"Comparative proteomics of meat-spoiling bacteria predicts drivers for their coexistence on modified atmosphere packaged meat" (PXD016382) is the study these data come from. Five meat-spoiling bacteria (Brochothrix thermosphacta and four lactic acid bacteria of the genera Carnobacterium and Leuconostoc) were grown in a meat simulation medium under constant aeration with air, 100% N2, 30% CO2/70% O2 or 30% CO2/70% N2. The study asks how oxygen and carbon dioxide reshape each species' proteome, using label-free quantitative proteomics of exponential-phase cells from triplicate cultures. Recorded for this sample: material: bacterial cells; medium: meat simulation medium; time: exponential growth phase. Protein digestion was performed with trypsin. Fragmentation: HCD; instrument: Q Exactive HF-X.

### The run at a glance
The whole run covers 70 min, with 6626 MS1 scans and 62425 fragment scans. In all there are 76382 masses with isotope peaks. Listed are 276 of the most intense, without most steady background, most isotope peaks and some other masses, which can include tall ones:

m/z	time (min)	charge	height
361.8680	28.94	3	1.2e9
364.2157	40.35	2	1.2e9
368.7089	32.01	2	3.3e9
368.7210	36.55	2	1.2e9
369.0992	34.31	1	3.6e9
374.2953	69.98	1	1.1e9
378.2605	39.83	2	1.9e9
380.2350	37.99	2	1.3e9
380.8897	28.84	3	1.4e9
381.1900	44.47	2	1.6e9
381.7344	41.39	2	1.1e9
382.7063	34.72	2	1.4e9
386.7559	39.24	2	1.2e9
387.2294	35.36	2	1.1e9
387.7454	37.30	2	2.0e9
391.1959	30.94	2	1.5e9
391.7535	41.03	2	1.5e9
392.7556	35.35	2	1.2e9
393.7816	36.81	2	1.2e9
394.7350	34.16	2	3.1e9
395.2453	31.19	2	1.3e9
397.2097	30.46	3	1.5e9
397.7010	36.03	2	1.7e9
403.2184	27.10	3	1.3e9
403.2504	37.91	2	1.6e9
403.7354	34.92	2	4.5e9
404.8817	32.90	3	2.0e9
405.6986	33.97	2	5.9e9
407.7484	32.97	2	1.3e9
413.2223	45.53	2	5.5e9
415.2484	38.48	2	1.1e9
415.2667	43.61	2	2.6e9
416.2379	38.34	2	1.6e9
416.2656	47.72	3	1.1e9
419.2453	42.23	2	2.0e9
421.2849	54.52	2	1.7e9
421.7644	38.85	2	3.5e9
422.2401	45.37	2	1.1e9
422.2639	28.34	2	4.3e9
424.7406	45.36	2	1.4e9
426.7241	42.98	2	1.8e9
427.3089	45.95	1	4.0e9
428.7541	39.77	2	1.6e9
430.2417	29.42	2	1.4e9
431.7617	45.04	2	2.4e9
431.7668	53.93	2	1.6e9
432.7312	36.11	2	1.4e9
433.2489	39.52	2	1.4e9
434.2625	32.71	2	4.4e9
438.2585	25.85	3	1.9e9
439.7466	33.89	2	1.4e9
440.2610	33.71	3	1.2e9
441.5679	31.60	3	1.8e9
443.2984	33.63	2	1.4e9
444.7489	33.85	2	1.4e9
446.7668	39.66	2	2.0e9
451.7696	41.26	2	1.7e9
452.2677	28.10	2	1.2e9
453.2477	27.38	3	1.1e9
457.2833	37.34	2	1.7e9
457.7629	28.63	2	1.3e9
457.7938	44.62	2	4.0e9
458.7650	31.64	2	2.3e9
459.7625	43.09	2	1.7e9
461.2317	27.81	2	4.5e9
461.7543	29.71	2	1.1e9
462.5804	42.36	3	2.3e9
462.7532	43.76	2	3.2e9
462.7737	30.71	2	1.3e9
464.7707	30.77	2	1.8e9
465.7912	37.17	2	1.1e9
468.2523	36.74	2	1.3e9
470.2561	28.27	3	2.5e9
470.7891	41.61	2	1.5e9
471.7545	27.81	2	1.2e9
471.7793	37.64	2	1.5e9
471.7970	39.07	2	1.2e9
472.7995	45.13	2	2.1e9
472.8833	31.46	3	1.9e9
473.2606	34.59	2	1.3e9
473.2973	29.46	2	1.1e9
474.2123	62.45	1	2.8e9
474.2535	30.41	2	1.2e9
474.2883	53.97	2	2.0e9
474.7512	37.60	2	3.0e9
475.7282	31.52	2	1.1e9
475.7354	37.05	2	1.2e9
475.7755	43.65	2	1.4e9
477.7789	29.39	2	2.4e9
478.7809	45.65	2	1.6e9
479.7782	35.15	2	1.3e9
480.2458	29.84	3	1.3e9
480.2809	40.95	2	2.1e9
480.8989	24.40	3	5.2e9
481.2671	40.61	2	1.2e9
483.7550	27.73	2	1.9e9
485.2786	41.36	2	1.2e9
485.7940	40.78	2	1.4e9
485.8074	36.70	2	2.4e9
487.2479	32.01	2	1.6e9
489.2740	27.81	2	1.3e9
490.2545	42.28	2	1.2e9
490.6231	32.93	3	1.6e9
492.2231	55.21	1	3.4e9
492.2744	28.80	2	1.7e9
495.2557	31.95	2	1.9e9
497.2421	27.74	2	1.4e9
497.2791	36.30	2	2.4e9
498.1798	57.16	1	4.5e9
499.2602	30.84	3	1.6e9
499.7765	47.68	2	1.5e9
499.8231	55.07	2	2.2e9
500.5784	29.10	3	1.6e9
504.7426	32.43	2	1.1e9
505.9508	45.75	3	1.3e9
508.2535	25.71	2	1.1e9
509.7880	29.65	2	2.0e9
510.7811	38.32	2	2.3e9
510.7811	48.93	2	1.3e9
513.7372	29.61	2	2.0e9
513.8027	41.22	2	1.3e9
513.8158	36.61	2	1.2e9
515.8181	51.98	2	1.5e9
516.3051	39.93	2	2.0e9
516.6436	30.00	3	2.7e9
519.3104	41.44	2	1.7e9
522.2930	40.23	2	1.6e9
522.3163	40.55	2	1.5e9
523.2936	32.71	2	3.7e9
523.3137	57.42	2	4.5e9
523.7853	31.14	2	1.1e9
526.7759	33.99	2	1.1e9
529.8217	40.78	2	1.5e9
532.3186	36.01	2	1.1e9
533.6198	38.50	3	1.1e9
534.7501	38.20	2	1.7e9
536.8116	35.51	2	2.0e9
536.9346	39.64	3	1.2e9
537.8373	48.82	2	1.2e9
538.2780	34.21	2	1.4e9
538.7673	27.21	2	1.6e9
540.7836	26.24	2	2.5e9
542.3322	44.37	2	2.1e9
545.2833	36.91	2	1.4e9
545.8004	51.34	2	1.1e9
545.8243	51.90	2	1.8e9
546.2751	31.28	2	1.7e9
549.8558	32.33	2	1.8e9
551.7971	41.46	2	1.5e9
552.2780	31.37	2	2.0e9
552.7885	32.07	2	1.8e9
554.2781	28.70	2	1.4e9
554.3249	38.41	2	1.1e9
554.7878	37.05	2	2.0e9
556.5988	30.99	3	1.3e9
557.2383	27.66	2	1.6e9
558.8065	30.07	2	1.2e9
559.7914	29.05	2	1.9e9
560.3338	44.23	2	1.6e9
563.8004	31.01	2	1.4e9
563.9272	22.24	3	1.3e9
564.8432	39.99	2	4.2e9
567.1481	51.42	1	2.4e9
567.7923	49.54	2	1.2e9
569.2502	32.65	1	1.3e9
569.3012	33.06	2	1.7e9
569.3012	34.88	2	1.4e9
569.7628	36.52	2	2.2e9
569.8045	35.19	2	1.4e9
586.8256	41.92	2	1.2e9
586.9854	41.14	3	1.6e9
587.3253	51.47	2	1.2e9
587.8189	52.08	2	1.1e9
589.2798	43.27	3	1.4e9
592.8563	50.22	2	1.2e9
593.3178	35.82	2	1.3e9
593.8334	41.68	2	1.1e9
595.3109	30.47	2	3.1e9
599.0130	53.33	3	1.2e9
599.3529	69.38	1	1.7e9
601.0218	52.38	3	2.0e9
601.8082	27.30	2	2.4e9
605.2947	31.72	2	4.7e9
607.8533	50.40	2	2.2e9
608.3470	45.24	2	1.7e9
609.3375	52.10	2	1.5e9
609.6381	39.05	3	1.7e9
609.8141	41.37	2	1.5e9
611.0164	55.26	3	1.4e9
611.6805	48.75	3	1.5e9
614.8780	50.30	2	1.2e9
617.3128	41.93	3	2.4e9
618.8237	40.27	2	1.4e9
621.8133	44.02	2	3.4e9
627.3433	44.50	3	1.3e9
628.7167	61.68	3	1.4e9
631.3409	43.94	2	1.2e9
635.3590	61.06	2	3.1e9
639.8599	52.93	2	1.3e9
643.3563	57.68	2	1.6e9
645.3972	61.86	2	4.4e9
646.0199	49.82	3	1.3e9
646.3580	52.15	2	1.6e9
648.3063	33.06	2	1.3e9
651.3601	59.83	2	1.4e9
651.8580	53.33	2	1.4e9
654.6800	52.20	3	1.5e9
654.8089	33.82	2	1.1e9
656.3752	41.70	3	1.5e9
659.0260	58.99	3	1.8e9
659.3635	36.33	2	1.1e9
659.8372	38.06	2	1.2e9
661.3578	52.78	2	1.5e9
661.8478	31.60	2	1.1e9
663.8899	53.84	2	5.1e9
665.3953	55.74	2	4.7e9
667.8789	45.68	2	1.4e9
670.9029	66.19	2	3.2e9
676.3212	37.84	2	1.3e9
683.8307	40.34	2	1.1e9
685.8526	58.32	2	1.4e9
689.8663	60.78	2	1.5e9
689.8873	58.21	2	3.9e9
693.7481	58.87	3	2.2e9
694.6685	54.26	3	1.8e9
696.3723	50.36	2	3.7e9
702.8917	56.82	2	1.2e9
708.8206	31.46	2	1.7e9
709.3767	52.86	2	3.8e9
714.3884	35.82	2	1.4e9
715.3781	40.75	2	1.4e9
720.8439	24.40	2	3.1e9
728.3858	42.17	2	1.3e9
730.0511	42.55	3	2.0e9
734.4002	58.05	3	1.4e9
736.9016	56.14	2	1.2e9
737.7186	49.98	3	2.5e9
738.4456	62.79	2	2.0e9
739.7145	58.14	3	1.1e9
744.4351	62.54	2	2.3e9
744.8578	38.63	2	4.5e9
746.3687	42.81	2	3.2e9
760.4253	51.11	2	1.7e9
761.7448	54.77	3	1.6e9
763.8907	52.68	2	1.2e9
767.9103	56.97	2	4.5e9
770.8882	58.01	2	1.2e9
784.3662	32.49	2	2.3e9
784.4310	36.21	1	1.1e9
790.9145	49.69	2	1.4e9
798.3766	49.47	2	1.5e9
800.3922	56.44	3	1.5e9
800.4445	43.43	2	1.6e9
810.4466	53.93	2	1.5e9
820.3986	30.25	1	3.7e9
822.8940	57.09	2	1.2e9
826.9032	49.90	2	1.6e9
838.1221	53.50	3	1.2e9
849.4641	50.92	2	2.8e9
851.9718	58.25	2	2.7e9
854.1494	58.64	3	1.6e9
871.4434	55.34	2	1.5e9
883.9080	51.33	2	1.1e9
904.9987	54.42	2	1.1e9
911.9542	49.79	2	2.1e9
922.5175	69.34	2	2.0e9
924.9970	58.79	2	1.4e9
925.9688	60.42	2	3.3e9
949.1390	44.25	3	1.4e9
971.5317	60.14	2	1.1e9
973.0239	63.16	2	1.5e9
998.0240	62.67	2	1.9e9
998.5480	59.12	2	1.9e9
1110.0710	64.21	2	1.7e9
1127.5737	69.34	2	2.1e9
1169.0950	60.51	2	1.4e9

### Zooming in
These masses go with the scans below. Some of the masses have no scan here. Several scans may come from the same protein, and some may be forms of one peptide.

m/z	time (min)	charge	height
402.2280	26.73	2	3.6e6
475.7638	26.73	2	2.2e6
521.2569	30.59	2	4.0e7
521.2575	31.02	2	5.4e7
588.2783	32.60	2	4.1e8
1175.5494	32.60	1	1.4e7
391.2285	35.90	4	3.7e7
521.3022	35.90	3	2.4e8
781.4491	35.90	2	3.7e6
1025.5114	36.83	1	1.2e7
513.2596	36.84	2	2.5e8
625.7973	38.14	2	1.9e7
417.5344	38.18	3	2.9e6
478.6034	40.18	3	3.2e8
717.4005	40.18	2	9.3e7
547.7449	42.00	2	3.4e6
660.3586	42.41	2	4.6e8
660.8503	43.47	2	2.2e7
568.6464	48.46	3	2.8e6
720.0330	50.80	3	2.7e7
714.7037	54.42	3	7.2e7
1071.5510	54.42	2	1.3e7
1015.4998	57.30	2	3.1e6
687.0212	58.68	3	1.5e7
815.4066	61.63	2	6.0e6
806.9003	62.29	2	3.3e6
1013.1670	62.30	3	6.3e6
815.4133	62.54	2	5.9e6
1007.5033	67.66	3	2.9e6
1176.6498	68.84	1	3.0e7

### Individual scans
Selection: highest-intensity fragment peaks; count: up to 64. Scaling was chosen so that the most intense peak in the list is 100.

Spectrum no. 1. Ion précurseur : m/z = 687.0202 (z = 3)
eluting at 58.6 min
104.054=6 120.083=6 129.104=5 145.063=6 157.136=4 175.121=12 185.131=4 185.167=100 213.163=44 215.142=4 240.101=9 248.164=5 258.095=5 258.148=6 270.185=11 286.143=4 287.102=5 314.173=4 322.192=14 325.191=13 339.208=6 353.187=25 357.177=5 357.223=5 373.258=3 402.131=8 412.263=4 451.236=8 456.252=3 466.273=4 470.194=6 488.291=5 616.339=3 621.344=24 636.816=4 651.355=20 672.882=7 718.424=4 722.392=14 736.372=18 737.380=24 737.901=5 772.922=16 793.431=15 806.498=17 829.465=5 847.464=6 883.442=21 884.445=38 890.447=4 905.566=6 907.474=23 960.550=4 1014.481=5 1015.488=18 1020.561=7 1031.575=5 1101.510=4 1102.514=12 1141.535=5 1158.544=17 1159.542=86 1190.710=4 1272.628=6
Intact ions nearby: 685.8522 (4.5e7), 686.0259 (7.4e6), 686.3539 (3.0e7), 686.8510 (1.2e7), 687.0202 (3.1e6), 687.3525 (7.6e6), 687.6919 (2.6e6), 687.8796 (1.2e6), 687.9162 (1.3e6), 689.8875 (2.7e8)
Peptide: DGNDLAEIEAAIEAAKAETK (90%)
Protein: Transketolase (tkt, A0AAW9JZU0)
Assignments: 129.10 y1-H2O | 145.06 a2 | 248.16 y2 | 287.10 b3 | 402.13 b4 | 616.34 y12²⁺ | 672.88 y13²⁺ | 718.42 y7 | 772.92 y15²⁺ | 829.47 y16²⁺ | 847.46 y8 | 960.55 y9
Probably mixed in: VLGSMFDGIEFR (2+, m/z 685.85): 175.12 y1 | 213.16 b2 | 270.19 b3 | 322.19 y2 | 451.24 y3 | 621.34 y5 | 736.37 y6 | 883.44 y7 | 1014.48 y8 | 1158.54 y10

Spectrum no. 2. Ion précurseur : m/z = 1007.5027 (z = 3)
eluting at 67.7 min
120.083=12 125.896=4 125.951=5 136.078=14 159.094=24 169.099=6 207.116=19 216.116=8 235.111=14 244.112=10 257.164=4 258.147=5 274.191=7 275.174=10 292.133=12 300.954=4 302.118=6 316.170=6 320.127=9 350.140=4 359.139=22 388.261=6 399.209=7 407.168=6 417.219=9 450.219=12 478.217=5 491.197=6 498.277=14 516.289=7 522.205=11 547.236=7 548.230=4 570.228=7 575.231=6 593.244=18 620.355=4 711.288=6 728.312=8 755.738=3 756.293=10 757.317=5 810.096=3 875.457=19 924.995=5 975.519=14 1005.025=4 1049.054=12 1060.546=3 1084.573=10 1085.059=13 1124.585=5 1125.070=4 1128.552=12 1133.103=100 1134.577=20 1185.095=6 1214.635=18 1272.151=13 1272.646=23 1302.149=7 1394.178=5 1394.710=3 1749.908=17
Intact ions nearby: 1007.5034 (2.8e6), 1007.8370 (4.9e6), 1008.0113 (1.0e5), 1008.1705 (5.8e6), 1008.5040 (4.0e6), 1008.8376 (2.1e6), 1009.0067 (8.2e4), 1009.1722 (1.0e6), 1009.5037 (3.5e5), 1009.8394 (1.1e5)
Peptide: AYGWDYPAFTVPTAVAERFEETMIQK (99%)
Protein: Transketolase (tkt, A0AAW9JZU0)
Assignments: 120.08 imm(F) | 136.08 imm(Y) | 159.09 imm(W) | 169.10 int(PA) | 207.12 a2 | 216.12 int(GW-CO) | 235.11 b2 | 244.11 int(GW) | 257.16 y2-H2O | 258.15 y2-NH3 | 275.17 y2 | 292.13 b3 | 302.12 int(WD) | 316.17 int(PAF) | 359.14 int(GWD) | 388.26 y3 | 417.22 int(PAFT) | 450.22 a4 | 478.22 b4 | 516.29 int(PAFTV) | 522.21 int(YGWD) | 575.23 b5-H2O | 593.24 b5 | 620.36 y5 | 875.46 y15²⁺ | 925.00 y16²⁺ | 975.52 y17²⁺ | 1049.05 y18²⁺ | 1084.57 y19²⁺ | 1124.59 y20-NH3²⁺ | 1133.10 y20²⁺ | 1214.64 y21²⁺ | 1272.15 y22²⁺ | 1272.65 y22²⁺ M+1 | 1749.91 y15

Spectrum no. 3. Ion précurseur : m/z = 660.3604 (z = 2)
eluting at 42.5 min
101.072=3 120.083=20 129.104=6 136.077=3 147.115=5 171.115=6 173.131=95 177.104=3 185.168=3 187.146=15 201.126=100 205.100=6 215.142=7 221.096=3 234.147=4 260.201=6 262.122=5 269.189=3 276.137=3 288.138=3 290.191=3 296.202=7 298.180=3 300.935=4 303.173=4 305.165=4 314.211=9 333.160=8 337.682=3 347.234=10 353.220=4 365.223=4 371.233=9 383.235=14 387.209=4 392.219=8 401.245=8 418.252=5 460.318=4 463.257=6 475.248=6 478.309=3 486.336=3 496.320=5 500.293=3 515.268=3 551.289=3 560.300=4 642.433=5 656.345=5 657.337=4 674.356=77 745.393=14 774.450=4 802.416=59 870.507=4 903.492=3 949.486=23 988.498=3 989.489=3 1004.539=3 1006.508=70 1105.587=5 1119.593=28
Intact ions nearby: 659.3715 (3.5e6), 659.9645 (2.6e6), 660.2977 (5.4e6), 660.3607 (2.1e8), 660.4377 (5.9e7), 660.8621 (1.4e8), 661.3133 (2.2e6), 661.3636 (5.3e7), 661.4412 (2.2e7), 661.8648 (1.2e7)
Peptide: TVIGFGAPNAGTSK (99%)
Protein: Transketolase (tkt, A0AAW9JZU0)
Assignments: 120.08 imm(F) | 129.10 y1-H2O | 147.12 y1 | 171.12 int(IG) | 173.13 a2 | 177.10 int(GF-CO) | 201.13 b2 | 205.10 int(GF) | 234.15 y2 | 262.12 int(GFG) | 276.14 int(FGA) | 296.20 b3-H2O | 314.21 b3 | 333.16 int(GFGA) | 337.68 y7²⁺ | 353.22 b4-H2O | 371.23 b4 | 392.22 y4 | 463.26 y5 | 475.25 y10²⁺ | 500.29 b5-H2O | 551.29 y12-H2O²⁺ | 560.30 y12²⁺ | 656.35 y7-H2O | 674.36 y7 | 745.39 y8 | 802.42 y9 | 949.49 y10 | 988.50 y11-H2O | 989.49 y11-NH3 | 1006.51 y11 | 1119.59 y12

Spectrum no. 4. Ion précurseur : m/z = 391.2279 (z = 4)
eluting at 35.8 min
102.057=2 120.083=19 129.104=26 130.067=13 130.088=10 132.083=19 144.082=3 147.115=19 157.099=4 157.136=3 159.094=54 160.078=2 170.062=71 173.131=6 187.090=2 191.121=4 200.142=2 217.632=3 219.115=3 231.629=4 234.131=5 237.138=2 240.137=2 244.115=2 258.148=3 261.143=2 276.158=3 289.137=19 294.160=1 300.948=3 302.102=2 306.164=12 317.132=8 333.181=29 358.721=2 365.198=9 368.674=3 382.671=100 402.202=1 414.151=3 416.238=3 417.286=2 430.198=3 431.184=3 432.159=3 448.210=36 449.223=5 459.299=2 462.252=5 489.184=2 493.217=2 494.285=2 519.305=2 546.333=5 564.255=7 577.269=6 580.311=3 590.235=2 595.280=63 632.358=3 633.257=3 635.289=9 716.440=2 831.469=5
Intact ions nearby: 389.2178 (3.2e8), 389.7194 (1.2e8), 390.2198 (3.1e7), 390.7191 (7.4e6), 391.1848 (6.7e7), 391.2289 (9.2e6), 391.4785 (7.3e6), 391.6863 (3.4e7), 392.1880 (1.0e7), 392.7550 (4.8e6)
Peptide: VHGAPLGVDGIEAAKK (90%)
Protein: Transketolase (tkt, A0AAW9JZU0)
Assignments: 102.06 imm(E) | 129.10 y1-H2O | 130.09 y1-NH3 | 147.12 y1 | 231.63 b5²⁺ | 237.14 b2 | 294.16 b3 | 358.72 y7²⁺ | 365.20 b4 | 416.24 y8²⁺ | 417.29 y4 | 462.25 b5 | 494.29 y10²⁺ | 546.33 y5 | 632.36 b7 | 716.44 y7 | 831.47 y8

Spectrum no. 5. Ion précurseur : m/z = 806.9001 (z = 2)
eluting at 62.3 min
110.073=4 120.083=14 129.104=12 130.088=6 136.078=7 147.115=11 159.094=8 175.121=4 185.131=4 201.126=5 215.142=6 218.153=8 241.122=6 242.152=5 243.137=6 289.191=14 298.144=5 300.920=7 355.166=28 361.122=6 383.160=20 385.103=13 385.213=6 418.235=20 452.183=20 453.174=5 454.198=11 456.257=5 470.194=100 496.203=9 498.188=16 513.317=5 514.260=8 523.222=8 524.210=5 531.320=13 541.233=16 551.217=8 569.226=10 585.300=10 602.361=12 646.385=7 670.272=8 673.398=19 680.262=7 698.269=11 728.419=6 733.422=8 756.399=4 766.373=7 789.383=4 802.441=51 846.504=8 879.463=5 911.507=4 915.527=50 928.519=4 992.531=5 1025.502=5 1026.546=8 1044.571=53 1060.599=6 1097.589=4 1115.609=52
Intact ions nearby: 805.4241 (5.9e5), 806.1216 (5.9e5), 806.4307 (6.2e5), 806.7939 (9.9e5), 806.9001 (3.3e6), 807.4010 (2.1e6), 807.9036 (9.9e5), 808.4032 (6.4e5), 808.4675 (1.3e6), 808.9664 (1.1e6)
Peptide: DGN[Ammonia-loss]DLAEIEAAIEAAK (70%)
Protein: Transketolase (tkt, A0AAW9JZU0), if the peptide is right
Assignments: 129.10 y1-H2O | 130.09 y1-NH3 | 147.12 y1 | 185.13 int(LA) | 201.13 y2-NH3 | 215.14 int(EI-CO) | 218.15 y2 | 243.14 int(EI) | 289.19 y3 | 383.16 int(GN[Ammonia-loss]DL) | 385.10 b4 | 385.21 int(IEAA) | 418.24 y4 | 470.19 a5 | 498.19 b5 | 531.32 y5 | 541.23 a6 | 551.22 b6-H2O | 569.23 b6 | 602.36 y6 | 670.27 a7 | 673.40 y7 | 680.26 b7-H2O | 698.27 b7 | 802.44 y8 | 915.53 y9 | 1044.57 y10 | 1097.59 y11-H2O | 1115.61 y11

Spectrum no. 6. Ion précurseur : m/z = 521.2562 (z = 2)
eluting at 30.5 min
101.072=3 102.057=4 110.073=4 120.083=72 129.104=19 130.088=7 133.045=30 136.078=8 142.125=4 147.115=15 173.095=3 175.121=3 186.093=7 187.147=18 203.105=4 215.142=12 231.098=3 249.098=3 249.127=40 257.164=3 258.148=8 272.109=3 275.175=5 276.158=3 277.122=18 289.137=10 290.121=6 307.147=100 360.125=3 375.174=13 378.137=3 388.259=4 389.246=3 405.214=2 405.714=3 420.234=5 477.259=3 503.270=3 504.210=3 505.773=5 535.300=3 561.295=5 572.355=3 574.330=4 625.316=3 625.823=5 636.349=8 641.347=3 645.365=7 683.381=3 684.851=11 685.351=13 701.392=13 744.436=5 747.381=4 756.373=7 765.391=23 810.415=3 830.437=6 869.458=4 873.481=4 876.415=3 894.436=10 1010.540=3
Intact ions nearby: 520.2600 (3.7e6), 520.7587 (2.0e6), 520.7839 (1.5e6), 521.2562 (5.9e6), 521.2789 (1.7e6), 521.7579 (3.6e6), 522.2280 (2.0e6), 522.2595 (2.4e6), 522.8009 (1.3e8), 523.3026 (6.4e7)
Peptide: FEETM[Oxidation]IQK (99%)
Protein: Transketolase (tkt, A0AAW9JZU0)
Assignments: 101.07 imm(Q) | 102.06 imm(E) | 120.08 imm(F) | 129.10 y1-H2O | 130.09 y1-NH3 | 147.12 y1 | 249.13 a2 | 257.16 y2-H2O | 258.15 y2-NH3 | 275.18 y2 | 277.12 b2 | 360.13 int(ETM[Oxidation]-H2O) | 378.14 int(ETM[Oxidation]) | 388.26 y3 | 535.30 y4 | 636.35 y5 | 701.39 y6-CH4SO | 747.38 y6-H2O | 765.39 y6 | 830.44 y7-CH4SO | 894.44 y7

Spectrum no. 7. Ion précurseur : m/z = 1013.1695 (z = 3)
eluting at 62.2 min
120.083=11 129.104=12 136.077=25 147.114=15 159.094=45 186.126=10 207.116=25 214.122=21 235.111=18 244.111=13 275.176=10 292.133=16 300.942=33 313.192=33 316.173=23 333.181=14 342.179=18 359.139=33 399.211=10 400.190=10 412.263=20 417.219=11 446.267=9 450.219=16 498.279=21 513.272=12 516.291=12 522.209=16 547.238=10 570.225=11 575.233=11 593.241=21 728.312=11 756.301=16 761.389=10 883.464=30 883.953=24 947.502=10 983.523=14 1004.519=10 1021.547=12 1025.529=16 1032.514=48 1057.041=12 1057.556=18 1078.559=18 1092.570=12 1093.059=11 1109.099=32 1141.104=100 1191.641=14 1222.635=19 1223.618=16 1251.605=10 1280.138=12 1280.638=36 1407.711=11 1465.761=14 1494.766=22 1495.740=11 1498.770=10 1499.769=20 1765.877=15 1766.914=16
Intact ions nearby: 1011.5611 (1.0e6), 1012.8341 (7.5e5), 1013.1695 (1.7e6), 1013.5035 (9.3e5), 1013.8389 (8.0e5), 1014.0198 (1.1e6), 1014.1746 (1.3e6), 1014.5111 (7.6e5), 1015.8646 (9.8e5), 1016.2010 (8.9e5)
Peptide: AYGWDYPAFTVPTAVAERFEETM[Oxidation]IQK picked at isotope +1 (90%)
Protein: Transketolase (tkt, A0AAW9JZU0)
Assignments: 120.08 imm(F) | 129.10 y1-H2O | 136.08 imm(Y) | 147.11 y1 | 159.09 imm(W) | 207.12 a2 | 235.11 b2 | 275.18 y2 | 292.13 b3 | 359.14 int(GWD) | 417.22 int(PAFT) | 516.29 int(PAFTV) | 575.23 b5-H2O | 593.24 b5 | 728.31 a6 | 756.30 b6 | 883.46 y15²⁺ | 983.52 y17²⁺ | 1057.04 y18²⁺ | 1092.57 y19²⁺ | 1109.10 y20-CH4SO²⁺ | 1141.10 y20²⁺ | 1222.64 y21²⁺ | 1251.61 b22²⁺ | 1280.14 y22²⁺ | 1280.64 y22²⁺ M+1 | 1765.88 y15

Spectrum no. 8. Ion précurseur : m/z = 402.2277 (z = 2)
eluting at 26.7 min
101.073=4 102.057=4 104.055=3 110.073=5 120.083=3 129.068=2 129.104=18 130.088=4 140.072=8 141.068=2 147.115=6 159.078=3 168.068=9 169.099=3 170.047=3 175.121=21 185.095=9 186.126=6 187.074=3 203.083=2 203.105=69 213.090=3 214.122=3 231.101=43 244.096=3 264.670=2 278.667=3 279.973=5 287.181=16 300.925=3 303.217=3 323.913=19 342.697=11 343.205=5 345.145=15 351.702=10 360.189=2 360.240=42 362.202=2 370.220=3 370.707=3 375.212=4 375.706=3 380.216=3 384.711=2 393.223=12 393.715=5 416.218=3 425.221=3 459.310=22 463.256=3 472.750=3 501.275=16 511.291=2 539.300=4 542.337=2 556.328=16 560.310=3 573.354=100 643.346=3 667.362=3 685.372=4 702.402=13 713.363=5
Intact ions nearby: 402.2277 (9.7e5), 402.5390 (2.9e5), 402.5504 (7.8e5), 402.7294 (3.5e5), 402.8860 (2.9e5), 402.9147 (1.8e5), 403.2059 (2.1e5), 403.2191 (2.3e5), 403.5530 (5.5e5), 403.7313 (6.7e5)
Peptide: TENVGKR (99%)
Protein: Transketolase (tkt, A0AAW9JZU0)
Assignments: 102.06 imm(E) | 175.12 y1 | 186.13 int(GK) | 203.11 a2 | 213.09 b2-H2O | 214.12 int(NV) | 231.10 b2 | 244.10 int(EN) | 278.67 y5-NH3²⁺ | 287.18 y5²⁺ | 303.22 y2 | 342.70 y6-H2O²⁺ | 345.15 b3 | 351.70 y6²⁺ | 360.24 y3 | 393.22 precursor-H2O²⁺ | 393.72 precursor-NH3²⁺ | 459.31 y4 | 556.33 y5-NH3 | 573.35 y5 | 685.37 y6-NH3 | 702.40 y6

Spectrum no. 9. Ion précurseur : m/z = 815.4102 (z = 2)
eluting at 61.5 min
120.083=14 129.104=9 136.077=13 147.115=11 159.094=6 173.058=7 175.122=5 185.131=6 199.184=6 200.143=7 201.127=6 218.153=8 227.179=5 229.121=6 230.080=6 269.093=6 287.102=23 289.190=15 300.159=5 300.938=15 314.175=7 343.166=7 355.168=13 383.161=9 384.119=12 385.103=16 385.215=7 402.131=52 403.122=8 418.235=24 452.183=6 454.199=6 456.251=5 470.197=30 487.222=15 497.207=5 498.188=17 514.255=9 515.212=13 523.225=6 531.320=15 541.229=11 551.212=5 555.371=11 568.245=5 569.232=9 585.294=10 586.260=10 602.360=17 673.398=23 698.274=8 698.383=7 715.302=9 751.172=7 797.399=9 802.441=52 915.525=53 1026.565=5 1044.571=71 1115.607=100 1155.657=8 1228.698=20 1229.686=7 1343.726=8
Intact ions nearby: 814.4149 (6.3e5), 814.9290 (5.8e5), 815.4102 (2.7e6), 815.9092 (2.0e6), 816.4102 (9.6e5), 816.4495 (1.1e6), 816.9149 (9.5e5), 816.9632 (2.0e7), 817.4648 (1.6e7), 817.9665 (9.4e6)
Relative to scan 1, this peptide measures about 429.23 Da lighter. The peaks in common include scan 1's b3 and b4. Shifted by that mass: scan 1's y7 to 289.19 (y3 here), y8 to 418.24 (y4 here), y9 to 531.32 (y5 here).
Peptide: DGNDLAEIEAAIEAAK (90%); else DGNDLAEIEAAIAEAK (10%)
Protein: Transketolase (tkt, A0AAW9JZU0)
Assignments, taking the likeliest candidate: 129.10 y1-H2O | 147.12 y1 | 173.06 b2 | 185.13 int(LA) | 200.14 y2-H2O | 201.13 y2-NH3 | 218.15 y2 | 229.12 int(DL) | 230.08 int(ND) | 269.09 b3-H2O | 287.10 b3 | 289.19 y3 | 300.16 int(DLA) | 314.18 int(LAE) | 343.17 int(NDL) | 384.12 b4-H2O | 385.10 b4-NH3 | 385.22 int(IEAA) | 402.13 b4 | 418.24 y4 | 487.22 a5 | 497.21 b5-H2O | 498.19 b5-NH3 | 515.21 b5 | 531.32 y5 | 568.25 b6-H2O | 569.23 b6-NH3 | 586.26 b6 | 602.36 y6 | 673.40 y7 | 698.27 b7-NH3 | 715.30 b7 | 802.44 y8 | 915.53 y9 | 1026.57 y10-H2O | 1044.57 y10 | 1115.61 y11 | 1228.70 y12 | 1343.73 y13

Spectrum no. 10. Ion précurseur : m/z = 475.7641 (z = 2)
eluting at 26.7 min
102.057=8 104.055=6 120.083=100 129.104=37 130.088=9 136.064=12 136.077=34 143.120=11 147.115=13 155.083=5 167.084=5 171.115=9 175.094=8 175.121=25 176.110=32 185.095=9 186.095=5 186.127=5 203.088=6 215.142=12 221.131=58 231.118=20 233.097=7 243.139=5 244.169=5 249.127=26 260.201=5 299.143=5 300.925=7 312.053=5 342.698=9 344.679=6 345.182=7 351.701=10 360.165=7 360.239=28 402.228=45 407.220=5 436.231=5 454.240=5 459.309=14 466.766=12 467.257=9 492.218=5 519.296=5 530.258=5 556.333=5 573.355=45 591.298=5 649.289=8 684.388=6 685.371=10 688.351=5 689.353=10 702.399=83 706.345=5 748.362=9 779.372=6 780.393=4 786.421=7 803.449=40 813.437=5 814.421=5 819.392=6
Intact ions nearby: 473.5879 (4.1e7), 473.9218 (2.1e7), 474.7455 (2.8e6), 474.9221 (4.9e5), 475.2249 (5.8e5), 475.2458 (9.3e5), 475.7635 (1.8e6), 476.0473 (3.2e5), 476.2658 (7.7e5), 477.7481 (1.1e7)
Compared with scan 8, this peptide measures about 147.07 Da heavier. The two peak together, so the shorter may have broken off the longer in the ion source. Recurring here: scan 8's y1, y3, y4, y5, y6 and y6²⁺. Shifted by that mass: that scan's b3 to 492.22 (b4 here).
Peptide: FTENVGKR (99%)
Protein: Transketolase (tkt, A0AAW9JZU0)
Assignments: 102.06 imm(E) | 120.08 imm(F) | 175.12 y1 | 186.13 int(GK) | 221.13 a2 | 231.12 b2-H2O | 249.13 b2 | 342.70 y6-H2O²⁺ | 351.70 y6²⁺ | 360.24 y3 | 402.23 y7²⁺ | 459.31 y4 | 492.22 b4 | 556.33 y5-NH3 | 573.36 y5 | 684.39 y6-H2O | 685.37 y6-NH3 | 702.40 y6 | 786.42 y7-NH3 | 803.45 y7

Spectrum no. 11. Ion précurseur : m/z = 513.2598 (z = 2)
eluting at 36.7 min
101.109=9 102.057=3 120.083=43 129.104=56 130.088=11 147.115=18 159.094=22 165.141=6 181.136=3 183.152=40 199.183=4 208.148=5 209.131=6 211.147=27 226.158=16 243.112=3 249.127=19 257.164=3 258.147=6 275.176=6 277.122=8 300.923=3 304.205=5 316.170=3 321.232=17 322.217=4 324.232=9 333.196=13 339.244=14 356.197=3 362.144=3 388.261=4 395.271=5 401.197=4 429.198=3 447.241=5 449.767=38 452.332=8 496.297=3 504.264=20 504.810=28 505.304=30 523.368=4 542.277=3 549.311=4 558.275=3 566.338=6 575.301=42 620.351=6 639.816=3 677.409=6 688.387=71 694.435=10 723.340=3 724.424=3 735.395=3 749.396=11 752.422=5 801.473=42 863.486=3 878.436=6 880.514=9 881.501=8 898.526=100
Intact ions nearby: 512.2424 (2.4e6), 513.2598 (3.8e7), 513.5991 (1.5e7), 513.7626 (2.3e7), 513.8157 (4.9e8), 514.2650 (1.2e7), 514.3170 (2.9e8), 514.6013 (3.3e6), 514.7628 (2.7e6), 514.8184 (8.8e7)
Relative to scan 6, this peptide measures about 15.99 Da lighter. The peaks in common include scan 6's b2, y1, y2 and y3. Shifted by that mass: that scan's y5 to 620.35, y6 to 749.40, y7 to 878.44.
Peptide: FEETMIQK (99%)
Protein: Transketolase (tkt, A0AAW9JZU0)
Assignments: 101.11 imm(K) | 102.06 imm(E) | 120.08 imm(F) | 129.10 y1-H2O | 130.09 y1-NH3 | 147.12 y1 | 249.13 a2 | 257.16 y2-H2O | 258.15 y2-NH3 | 275.18 y2 | 277.12 b2 | 388.26 y3 | 620.35 y5 | 749.40 y6 | 878.44 y7
Probably mixed in: KPIIAGNWK (2+, m/z 513.82): 226.16 b2 | 333.20 y2 | 339.24 b3 | 447.24 y3 | 452.33 b4 | 504.26 y4 | 523.37 b5 | 575.30 y5 | 688.39 y6 | 694.44 b7 | 801.47 y7 | 880.51 b8 | 898.53 y8

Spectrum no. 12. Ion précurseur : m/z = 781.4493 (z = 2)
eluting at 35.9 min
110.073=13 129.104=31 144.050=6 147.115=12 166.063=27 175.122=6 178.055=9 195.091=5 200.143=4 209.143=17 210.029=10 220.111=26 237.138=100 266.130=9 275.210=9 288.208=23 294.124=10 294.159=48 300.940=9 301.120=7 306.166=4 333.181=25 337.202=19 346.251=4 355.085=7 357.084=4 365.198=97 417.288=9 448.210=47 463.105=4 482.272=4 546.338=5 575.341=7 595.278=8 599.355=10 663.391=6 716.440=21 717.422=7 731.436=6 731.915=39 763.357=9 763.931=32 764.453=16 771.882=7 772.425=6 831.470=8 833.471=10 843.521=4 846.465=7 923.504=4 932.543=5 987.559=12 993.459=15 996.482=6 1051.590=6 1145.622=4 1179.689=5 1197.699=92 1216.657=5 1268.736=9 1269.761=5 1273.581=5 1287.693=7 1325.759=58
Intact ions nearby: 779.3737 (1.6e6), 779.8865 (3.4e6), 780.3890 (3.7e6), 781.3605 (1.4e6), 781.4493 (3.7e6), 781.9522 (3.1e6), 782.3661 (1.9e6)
Same neutral mass as scan 4, in a different charge state and at about the same time. Shared peaks include scan 4's b2, b3, b4, y1, y4, y5, y7 and y8.
Peptide: VHGAPLGVDGIEAAKK (99%)
Protein: Transketolase (tkt, A0AAW9JZU0)
Assignments: 110.07 imm(H) | 129.10 y1-H2O | 147.12 y1 | 195.09 int(HG) | 200.14 int(AK) | 209.14 a2 | 237.14 b2 | 266.13 int(HGA) | 275.21 y2 | 294.16 b3 | 337.20 a4 | 346.25 y3 | 365.20 b4 | 417.29 y4 | 546.34 y5 | 575.34 b6 | 599.36 y12²⁺ | 663.39 y14²⁺ | 716.44 y7 | 731.44 b8 | 731.92 y15²⁺ | 831.47 y8 | 846.47 b9 | 987.56 y10 | 1145.62 b12 | 1179.69 y12-H2O | 1197.70 y12 | 1216.66 b13 | 1268.74 y13 | 1287.69 b14 | 1325.76 y14

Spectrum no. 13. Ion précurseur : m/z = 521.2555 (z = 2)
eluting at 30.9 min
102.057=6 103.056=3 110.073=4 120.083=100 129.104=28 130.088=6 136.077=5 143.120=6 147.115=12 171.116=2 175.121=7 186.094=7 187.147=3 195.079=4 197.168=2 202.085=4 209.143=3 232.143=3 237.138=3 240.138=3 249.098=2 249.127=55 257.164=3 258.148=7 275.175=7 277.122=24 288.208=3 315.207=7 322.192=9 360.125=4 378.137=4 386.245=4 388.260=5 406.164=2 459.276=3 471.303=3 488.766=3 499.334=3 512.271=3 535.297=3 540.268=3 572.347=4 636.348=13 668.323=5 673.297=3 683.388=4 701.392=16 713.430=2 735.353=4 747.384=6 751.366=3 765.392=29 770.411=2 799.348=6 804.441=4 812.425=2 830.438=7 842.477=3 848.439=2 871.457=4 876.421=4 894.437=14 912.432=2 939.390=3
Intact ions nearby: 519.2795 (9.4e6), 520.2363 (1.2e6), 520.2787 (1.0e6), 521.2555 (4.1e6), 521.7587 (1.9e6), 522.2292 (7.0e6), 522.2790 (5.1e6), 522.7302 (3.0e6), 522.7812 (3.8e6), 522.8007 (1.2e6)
The same precursor as scan 6 and at about the same time. The peaks in common include scan 6's b2, y1, y2, y3, y4, y5, y6 and y7.
Peptide: FEETM[Oxidation]IQK (99%)
Protein: Transketolase (tkt, A0AAW9JZU0)
Assignments: 102.06 imm(E) | 120.08 imm(F) | 129.10 y1-H2O | 130.09 y1-NH3 | 147.12 y1 | 249.13 a2 | 257.16 y2-H2O | 258.15 y2-NH3 | 275.18 y2 | 277.12 b2 | 360.13 int(ETM[Oxidation]-H2O) | 378.14 int(ETM[Oxidation]) | 388.26 y3 | 406.16 b3 | 471.30 y4-CH4SO | 535.30 y4 | 572.35 y5-CH4SO | 636.35 y5 | 701.39 y6-CH4SO | 747.38 y6-H2O | 765.39 y6 | 830.44 y7-CH4SO | 876.42 y7-H2O | 894.44 y7

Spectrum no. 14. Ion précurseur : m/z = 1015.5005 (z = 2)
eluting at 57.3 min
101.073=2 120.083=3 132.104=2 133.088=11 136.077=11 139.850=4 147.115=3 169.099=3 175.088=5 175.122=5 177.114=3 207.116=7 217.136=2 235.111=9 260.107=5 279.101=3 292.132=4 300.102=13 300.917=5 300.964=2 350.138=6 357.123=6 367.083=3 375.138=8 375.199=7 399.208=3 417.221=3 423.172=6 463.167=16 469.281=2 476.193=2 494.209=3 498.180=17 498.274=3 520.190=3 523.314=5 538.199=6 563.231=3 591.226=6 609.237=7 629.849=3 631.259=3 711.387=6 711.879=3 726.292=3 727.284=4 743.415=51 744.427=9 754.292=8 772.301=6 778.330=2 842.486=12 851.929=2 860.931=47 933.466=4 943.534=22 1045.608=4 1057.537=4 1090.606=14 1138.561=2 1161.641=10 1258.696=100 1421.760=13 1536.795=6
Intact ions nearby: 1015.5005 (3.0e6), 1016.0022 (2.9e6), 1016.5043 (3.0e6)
Peptide: AYGW[Oxidation]DYPAFTVPTAVAER (90%)
Protein: Transketolase (tkt, A0AAW9JZU0)
Assignments: 120.08 imm(F) | 136.08 imm(Y) | 169.10 int(PA) | 175.12 y1 | 207.12 a2 | 235.11 b2 | 260.11 int(GW[Oxidation]) | 279.10 int(DY) | 292.13 b3 | 375.14 int(GW[Oxidation]D) | 375.20 y3 | 417.22 int(PAFT) | 423.17 int(YGW[Oxidation]) | 476.19 b4-H2O | 494.21 b4 | 538.20 int(YGW[Oxidation]D) | 591.23 b5-H2O | 609.24 b5 | 629.85 y12²⁺ | 711.39 y13²⁺ | 743.42 y7 | 754.29 b6-H2O | 772.30 b6 | 842.49 y8 | 860.93 y15-H2O²⁺ | 943.53 y9 | 1090.61 y10 | 1161.64 y11 | 1258.70 y12 | 1421.76 y13 | 1536.80 y14

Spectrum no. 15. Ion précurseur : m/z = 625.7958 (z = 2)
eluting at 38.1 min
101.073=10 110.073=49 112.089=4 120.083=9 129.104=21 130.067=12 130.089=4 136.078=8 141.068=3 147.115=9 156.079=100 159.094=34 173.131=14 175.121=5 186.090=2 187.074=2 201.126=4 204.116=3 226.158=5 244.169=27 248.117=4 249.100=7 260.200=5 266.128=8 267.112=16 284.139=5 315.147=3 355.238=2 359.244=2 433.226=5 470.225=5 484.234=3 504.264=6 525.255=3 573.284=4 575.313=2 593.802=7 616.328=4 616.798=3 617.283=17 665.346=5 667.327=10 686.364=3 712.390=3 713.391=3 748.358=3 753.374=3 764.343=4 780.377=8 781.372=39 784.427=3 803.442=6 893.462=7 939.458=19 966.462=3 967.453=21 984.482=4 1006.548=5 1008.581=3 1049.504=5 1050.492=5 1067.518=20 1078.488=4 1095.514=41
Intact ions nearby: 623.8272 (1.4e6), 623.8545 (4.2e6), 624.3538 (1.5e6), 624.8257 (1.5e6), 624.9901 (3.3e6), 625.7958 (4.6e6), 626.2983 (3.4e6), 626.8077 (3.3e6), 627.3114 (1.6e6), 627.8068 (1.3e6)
Peptide: RFEAYNWQH (99%)
Protein: Transketolase (tkt, A0AAW9JZU0)
Assignments: 101.07 imm(Q) | 110.07 imm(H) | 112.09 imm(R-NH3) | 120.08 imm(F) | 136.08 imm(Y) | 156.08 y1 | 159.09 imm(W) | 266.13 y2-H2O | 267.11 y2-NH3 | 284.14 y2 | 315.15 int(WQ) | 433.23 b3 | 470.23 y3 | 484.23 b7²⁺ | 504.26 b4 | 617.28 precursor-NH3²⁺ | 667.33 b5 | 753.37 a6 | 764.34 b6-NH3 | 781.37 b6 | 939.46 a7 | 967.45 b7 | 1067.52 a8 | 1078.49 b8-NH3 | 1095.51 b8

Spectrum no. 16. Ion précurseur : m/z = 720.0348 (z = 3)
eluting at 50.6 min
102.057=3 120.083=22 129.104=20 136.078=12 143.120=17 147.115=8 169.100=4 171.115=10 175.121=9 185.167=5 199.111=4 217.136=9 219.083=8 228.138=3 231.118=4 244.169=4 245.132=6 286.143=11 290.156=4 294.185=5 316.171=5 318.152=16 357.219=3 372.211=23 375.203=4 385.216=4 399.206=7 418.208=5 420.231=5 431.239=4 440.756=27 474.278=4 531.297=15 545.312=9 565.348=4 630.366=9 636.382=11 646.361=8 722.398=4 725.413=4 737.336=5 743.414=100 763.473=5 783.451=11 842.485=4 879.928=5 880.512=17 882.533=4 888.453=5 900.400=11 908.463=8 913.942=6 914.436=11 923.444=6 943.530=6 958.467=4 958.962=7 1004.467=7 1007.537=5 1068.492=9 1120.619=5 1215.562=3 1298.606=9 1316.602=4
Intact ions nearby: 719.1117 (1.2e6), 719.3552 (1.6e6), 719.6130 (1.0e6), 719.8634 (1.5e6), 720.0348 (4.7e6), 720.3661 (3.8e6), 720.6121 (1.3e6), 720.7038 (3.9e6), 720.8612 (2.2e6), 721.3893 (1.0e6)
Against scan 14, the neutral mass is about 128.10 Da heavier. The peaks in common include scan 14's y1, y3, y7, y8 and y9. Shifted by that mass: that scan's b3 to 420.23 (b4 here), b5 to 737.34 (b6 here), b6 to 900.40 (b7 here).
Peptide: KAYGW[Oxidation]DYPAFTVPTAVAER (70%)
Protein: Transketolase (tkt, A0AAW9JZU0), if the peptide is right
Assignments: 102.06 imm(E) | 120.08 imm(F) | 136.08 imm(Y) | 143.12 int(AV-CO) | 169.10 int(PA) | 171.12 int(AV) | 175.12 y1 | 199.11 int(PT) | 316.17 int(PAF) | 372.21 y7²⁺ | 375.20 y3 | 420.23 b4 | 474.28 y4 | 545.31 y5 | 646.36 y6 | 737.34 b6 | 743.41 y7 | 842.49 y8 | 900.40 b7 | 943.53 y9 | 1068.49 b9 | 1215.56 b10 | 1298.61 b11-H2O | 1316.60 b11

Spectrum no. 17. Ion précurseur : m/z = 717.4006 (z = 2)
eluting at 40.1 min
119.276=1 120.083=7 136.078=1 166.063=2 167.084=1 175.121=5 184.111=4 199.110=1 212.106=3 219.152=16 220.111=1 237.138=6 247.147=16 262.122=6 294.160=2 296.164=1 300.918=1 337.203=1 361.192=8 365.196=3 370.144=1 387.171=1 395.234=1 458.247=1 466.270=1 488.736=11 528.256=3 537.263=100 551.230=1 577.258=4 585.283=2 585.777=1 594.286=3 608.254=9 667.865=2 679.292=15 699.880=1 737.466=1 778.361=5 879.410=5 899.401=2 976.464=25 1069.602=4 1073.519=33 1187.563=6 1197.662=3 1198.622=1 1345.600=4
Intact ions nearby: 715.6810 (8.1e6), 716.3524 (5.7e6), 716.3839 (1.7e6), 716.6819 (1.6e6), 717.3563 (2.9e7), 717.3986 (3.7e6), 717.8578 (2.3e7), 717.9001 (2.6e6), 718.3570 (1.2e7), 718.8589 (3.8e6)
Relative to scan 4, the neutral mass is about 128.10 Da lighter. Recurring here: that scan's b2, b3 and b4.
Peptide: VHGAPLGVDGIEAAK (90%)
Protein: Transketolase (tkt, A0AAW9JZU0)
Assignments: 237.14 b2 | 294.16 b3 | 337.20 a4 | 365.20 b4 | 667.87 y14²⁺ | 1069.60 y11 | 1197.66 y13
Probably mixed in: VFNPPTVAGTC[Carbamidomethyl]DR (2+, m/z 717.36): 175.12 y1 | 247.15 b2 | 361.19 b3 | 458.25 b4 | 551.23 y4 | 608.25 y5 | 679.29 y6 | 778.36 y7 | 879.41 y8 | 976.46 y9 | 1073.52 y10 | 1187.56 y11

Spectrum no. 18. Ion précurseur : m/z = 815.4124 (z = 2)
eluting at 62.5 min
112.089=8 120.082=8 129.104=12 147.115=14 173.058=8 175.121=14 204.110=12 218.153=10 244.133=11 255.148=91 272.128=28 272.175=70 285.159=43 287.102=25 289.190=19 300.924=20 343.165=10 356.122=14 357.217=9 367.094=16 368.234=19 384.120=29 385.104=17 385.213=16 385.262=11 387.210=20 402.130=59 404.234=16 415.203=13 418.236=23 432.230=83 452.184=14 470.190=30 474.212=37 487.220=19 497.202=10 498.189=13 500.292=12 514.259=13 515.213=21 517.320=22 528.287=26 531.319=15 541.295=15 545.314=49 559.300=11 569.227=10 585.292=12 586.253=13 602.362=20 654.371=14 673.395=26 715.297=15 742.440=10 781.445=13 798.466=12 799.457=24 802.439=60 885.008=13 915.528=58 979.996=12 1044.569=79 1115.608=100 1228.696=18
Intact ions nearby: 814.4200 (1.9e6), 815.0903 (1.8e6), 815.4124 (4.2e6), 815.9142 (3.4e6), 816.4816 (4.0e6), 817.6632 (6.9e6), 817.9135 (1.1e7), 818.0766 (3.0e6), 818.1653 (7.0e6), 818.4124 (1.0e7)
Same precursor as scan 9. The peaks in common include scan 9's y5, y6, y7, y8, y9, y10, y11 and y12.
Peptide: DGNDLAEIEAAIEAAK (99%)
Protein: Transketolase (tkt, A0AAW9JZU0)
Assignments: 129.10 y1-H2O | 147.12 y1 | 173.06 b2 | 218.15 y2 | 272.13 int(EAA) | 287.10 b3 | 289.19 y3 | 343.17 int(NDL) | 384.12 b4-H2O | 385.10 b4-NH3 | 385.21 int(IEAA) | 402.13 b4 | 418.24 y4 | 487.22 a5 | 497.20 b5-H2O | 498.19 b5-NH3 | 515.21 b5 | 531.32 y5 | 569.23 b6-NH3 | 586.25 b6 | 602.36 y6 | 673.40 y7 | 715.30 b7 | 802.44 y8 | 915.53 y9 | 1044.57 y10 | 1115.61 y11 | 1228.70 y12

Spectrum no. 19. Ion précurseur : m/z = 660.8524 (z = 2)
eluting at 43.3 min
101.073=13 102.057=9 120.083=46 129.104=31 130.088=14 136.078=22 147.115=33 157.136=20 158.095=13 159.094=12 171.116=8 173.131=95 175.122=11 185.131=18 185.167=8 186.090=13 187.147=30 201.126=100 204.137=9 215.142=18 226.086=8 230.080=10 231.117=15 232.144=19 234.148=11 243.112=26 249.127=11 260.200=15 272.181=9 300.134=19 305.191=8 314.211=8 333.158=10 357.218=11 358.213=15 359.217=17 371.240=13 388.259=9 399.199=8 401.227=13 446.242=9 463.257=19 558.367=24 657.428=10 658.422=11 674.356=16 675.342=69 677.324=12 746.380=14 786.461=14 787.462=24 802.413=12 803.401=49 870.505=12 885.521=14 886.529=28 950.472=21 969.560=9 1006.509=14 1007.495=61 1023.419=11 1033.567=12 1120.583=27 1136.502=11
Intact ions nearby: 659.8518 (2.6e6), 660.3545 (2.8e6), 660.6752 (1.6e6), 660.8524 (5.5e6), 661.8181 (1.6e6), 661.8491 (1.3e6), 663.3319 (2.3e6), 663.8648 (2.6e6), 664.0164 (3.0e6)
Against scan 3, the neutral mass is about 0.98 Da heavier. The peaks in common include scan 3's b2, b3, y1, y2 and y5. Moved by the same mass: that scan's y7 to 675.34, y8 to 746.38, y9 to 803.40, y10 to 950.47, y11 to 1007.50.
Peptide: TVIGFGAPN[Deamidated]AGTSK (98%)
Protein: Transketolase (tkt, A0AAW9JZU0)
Assignments: 120.08 imm(F) | 129.10 y1-H2O | 130.09 y1-NH3 | 147.12 y1 | 171.12 int(IG) | 173.13 a2 | 201.13 b2 | 234.15 y2 | 314.21 b3 | 333.16 int(GFGA) | 463.26 y5 | 675.34 y7 | 746.38 y8 | 803.40 y9 | 950.47 y10 | 1007.50 y11 | 1120.58 y12

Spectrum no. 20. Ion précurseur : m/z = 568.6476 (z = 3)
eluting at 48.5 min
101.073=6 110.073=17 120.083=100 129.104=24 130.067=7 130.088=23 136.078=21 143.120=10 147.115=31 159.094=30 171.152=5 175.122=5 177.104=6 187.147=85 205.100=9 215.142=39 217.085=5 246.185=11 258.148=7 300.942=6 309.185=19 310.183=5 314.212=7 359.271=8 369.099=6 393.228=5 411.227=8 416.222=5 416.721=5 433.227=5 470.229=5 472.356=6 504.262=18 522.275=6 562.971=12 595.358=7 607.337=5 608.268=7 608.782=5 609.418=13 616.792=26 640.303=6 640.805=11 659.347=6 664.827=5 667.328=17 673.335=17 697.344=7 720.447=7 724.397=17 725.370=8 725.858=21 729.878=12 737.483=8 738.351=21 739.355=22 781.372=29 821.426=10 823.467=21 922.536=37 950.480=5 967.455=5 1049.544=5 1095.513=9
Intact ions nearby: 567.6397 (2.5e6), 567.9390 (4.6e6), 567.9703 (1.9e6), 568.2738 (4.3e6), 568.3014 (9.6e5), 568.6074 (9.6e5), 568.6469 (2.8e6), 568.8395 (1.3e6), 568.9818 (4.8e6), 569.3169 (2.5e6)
Against scan 15, the neutral mass is about 453.34 Da heavier. Shared peaks include that scan's b3, b4, b5, b6, b7 and b8. Moved by the same mass: that scan's y1 to 609.42 (y5 here), y2 to 737.48 (y6 here).
Peptide: RFEAYNWQHILVK (99%)
Protein: Transketolase (tkt, A0AAW9JZU0)
Assignments: 101.07 imm(Q) | 110.07 imm(H) | 120.08 imm(F) | 129.10 y1-H2O | 130.09 y1-NH3 | 136.08 imm(Y) | 147.12 y1 | 159.09 imm(W) | 246.19 y2 | 359.27 y3 | 433.23 b3 | 472.36 y4 | 504.26 b4 | 562.97 precursor-NH3³⁺ | 609.42 y5 | 616.79 b9²⁺ | 664.83 b10-NH3²⁺ | 667.33 b5 | 673.34 b10²⁺ | 720.45 y6-NH3 | 729.88 b11²⁺ | 737.48 y6 | 781.37 b6 | 967.46 b7 | 1095.51 b8
Probably mixed in: TIVVEIATYK (2+, m/z 568.84): 215.14 b2 | 310.18 y2 | 314.21 b3 | 411.23 y3 | 724.40 y6 | 823.47 y7 | 922.54 y8

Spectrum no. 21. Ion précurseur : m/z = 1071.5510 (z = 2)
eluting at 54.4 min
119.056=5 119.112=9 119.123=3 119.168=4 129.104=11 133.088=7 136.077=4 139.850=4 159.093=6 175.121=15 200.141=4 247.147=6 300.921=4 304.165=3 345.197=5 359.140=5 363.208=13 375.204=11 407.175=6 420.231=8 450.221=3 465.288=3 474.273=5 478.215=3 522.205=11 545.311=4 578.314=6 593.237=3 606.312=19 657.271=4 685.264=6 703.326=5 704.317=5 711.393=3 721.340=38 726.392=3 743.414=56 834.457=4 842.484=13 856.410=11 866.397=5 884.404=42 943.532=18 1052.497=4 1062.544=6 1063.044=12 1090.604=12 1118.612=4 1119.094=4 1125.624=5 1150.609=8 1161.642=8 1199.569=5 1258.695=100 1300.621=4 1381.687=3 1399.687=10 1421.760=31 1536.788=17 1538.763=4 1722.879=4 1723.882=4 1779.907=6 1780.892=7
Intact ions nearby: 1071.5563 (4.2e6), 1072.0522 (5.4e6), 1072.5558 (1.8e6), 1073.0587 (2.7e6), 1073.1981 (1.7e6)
Compared with scan 14, the neutral mass is about 112.10 Da heavier. Shared peaks include that scan's y7, y8, y9, y10, y11, y12, y13 and y14. Moved by the same mass: that scan's b4 to 606.31 (b5 here), b5 to 721.34 (b6 here), b6 to 884.40 (b7 here).
Peptide: KAYGWDYPAFTVPTAVAER (99%)
Protein: Transketolase (tkt, A0AAW9JZU0)
Assignments: 136.08 imm(Y) | 159.09 imm(W) | 175.12 y1 | 200.14 b2 | 304.17 y2 | 345.20 b3-H2O | 359.14 int(GWD) | 363.21 b3 | 375.20 y3 | 407.18 int(YGW) | 420.23 b4 | 474.27 y4 | 478.22 int(AYGW) | 522.21 int(YGWD) | 545.31 y5 | 578.31 a5 | 606.31 b5 | 703.33 b6-H2O | 704.32 b6-NH3 | 721.34 b6 | 726.39 y7-NH3 | 743.41 y7 | 842.48 y8 | 856.41 a7 | 866.40 b7-H2O | 884.40 b7 | 943.53 y9 | 1052.50 b9 | 1062.54 precursor-H2O²⁺ | 1063.04 precursor-NH3²⁺ | 1090.60 y10 | 1161.64 y11 | 1199.57 b10 | 1258.70 y12 | 1300.62 b11 | 1381.69 b12-H2O | 1399.69 b12 | 1421.76 y13 | 1536.79 y14 | 1722.88 y15 | 1723.88 y15 M+1 | 1779.91 y16

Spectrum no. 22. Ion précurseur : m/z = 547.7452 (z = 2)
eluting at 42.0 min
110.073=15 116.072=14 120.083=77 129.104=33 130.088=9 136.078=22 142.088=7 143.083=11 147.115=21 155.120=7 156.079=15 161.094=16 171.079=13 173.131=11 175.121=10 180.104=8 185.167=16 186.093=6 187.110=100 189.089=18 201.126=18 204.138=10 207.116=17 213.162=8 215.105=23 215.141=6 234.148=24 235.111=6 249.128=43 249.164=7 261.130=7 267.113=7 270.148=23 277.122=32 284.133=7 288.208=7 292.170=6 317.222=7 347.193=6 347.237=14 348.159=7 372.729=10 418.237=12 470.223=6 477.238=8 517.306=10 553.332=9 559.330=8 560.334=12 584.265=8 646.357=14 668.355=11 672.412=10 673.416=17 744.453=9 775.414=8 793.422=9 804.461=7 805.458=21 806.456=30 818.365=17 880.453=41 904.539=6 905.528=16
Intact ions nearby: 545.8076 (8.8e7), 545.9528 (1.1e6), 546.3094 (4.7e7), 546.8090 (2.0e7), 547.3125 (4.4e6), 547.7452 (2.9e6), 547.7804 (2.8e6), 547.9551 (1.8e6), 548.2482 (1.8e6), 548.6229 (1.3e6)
Compared with scan 15, the neutral mass is about 156.10 Da lighter. The peaks in common include that scan's y1, y2 and y3. Moved by the same mass: that scan's b3 to 277.12 (b2 here), b4 to 348.16 (b3 here).
Peptide: FEAYNWQH (85%)
Protein: Transketolase (tkt, A0AAW9JZU0)
Assignments: 110.07 imm(H) | 120.08 imm(F) | 136.08 imm(Y) | 156.08 y1 | 249.13 a2 | 267.11 y2-NH3 | 277.12 b2 | 284.13 y2 | 348.16 b3 | 470.22 y3 | 584.27 y4 | 818.37 y6

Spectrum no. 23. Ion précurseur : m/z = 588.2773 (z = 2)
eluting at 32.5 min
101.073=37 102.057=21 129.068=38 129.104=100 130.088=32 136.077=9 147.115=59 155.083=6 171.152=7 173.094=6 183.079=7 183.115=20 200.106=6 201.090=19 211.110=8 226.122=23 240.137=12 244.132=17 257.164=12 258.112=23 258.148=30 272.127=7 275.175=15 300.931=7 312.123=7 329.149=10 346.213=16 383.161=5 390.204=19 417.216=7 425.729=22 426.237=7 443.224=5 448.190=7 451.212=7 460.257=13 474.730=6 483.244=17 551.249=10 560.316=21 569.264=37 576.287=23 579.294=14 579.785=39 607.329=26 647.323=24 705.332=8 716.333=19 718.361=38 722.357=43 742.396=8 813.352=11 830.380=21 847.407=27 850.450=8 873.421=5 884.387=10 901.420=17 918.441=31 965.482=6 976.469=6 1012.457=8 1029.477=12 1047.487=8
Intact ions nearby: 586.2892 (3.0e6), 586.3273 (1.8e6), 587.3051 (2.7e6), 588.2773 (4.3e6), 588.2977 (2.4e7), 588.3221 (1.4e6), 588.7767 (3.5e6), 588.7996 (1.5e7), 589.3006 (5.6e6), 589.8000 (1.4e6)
Peptide: GAEAEAAWNEK (99%)
Protein: Transketolase (tkt, A0AAW9JZU0)
Assignments: 101.07 a2 | 102.06 imm(E) | 129.07 b2 | 129.10 y1-H2O | 130.09 y1-NH3 | 147.12 y1 | 173.09 int(AE-CO) | 183.08 int(AE-H2O) | 201.09 int(AE) | 258.11 b3 | 258.15 y2-H2O | 272.13 int(AEA) | 329.15 b4 | 390.20 y3 | 451.21 y8-NH3²⁺ | 551.25 y10-NH3²⁺ | 576.29 y4 | 647.32 y5 | 718.36 y6 | 830.38 y7-NH3 | 847.41 y7 | 901.42 y8-NH3 | 918.44 y8 | 1029.48 y9-H2O | 1047.49 y9

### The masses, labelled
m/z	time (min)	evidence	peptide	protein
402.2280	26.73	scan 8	TENVGKR	tkt
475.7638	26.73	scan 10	FTENVGKR	tkt
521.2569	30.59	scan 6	FEETM[Oxidation]IQK	tkt
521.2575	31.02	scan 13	FEETM[Oxidation]IQK	tkt
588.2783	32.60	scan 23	GAEAEAAWNEK	tkt
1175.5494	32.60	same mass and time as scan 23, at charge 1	GAEAEAAWNEK	tkt
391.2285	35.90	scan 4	VHGAPLGVDGIEAAKK	tkt
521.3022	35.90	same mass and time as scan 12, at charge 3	VHGAPLGVDGIEAAKK	tkt
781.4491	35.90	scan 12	VHGAPLGVDGIEAAKK	tkt
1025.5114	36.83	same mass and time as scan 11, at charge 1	FEETMIQK	tkt
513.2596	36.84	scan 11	FEETMIQK	tkt
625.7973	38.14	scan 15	RFEAYNWQH	tkt
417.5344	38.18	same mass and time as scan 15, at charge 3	RFEAYNWQH	tkt
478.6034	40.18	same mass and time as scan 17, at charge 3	VHGAPLGVDGIEAAK	tkt
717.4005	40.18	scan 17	VHGAPLGVDGIEAAK	tkt
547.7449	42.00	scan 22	FEAYNWQH	tkt
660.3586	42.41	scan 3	TVIGFGAPNAGTSK	tkt
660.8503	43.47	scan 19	TVIGFGAPN[Deamidated]AGTSK	tkt
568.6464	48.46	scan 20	RFEAYNWQHILVK	tkt
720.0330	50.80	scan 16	KAYGW[Oxidation]DYPAFTVPTAVAER (uncertain)	tkt, if the peptide is right
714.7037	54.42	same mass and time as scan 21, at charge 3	KAYGWDYPAFTVPTAVAER	tkt
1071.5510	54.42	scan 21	KAYGWDYPAFTVPTAVAER	tkt
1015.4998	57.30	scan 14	AYGW[Oxidation]DYPAFTVPTAVAER	tkt
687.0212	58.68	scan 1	DGNDLAEIEAAIEAAKAETK	tkt
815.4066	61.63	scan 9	DGNDLAEIEAAIEAAK	tkt
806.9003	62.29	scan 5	DGN[Ammonia-loss]DLAEIEAAIEAAK (uncertain)	tkt, if the peptide is right
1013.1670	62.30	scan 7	AYGWDYPAFTVPTAVAERFEETM[Oxidation]IQK picked at isotope +1	tkt
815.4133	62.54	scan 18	DGNDLAEIEAAIEAAK	tkt
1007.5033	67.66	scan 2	AYGWDYPAFTVPTAVAERFEETMIQK	tkt
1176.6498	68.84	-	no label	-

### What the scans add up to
- Scans 1, 2, 3, 4, 6, 7, 8, 9, 10, 11, 12, 13, 14, 15, 17, 18, 19, 20, 21, 22 and 23: 15 peptides of Transketolase (tkt, A0AAW9JZU0). These scans cover residues 199-238 and 247-313 of its 663 residues. Scans 5 and 16 may belong here too.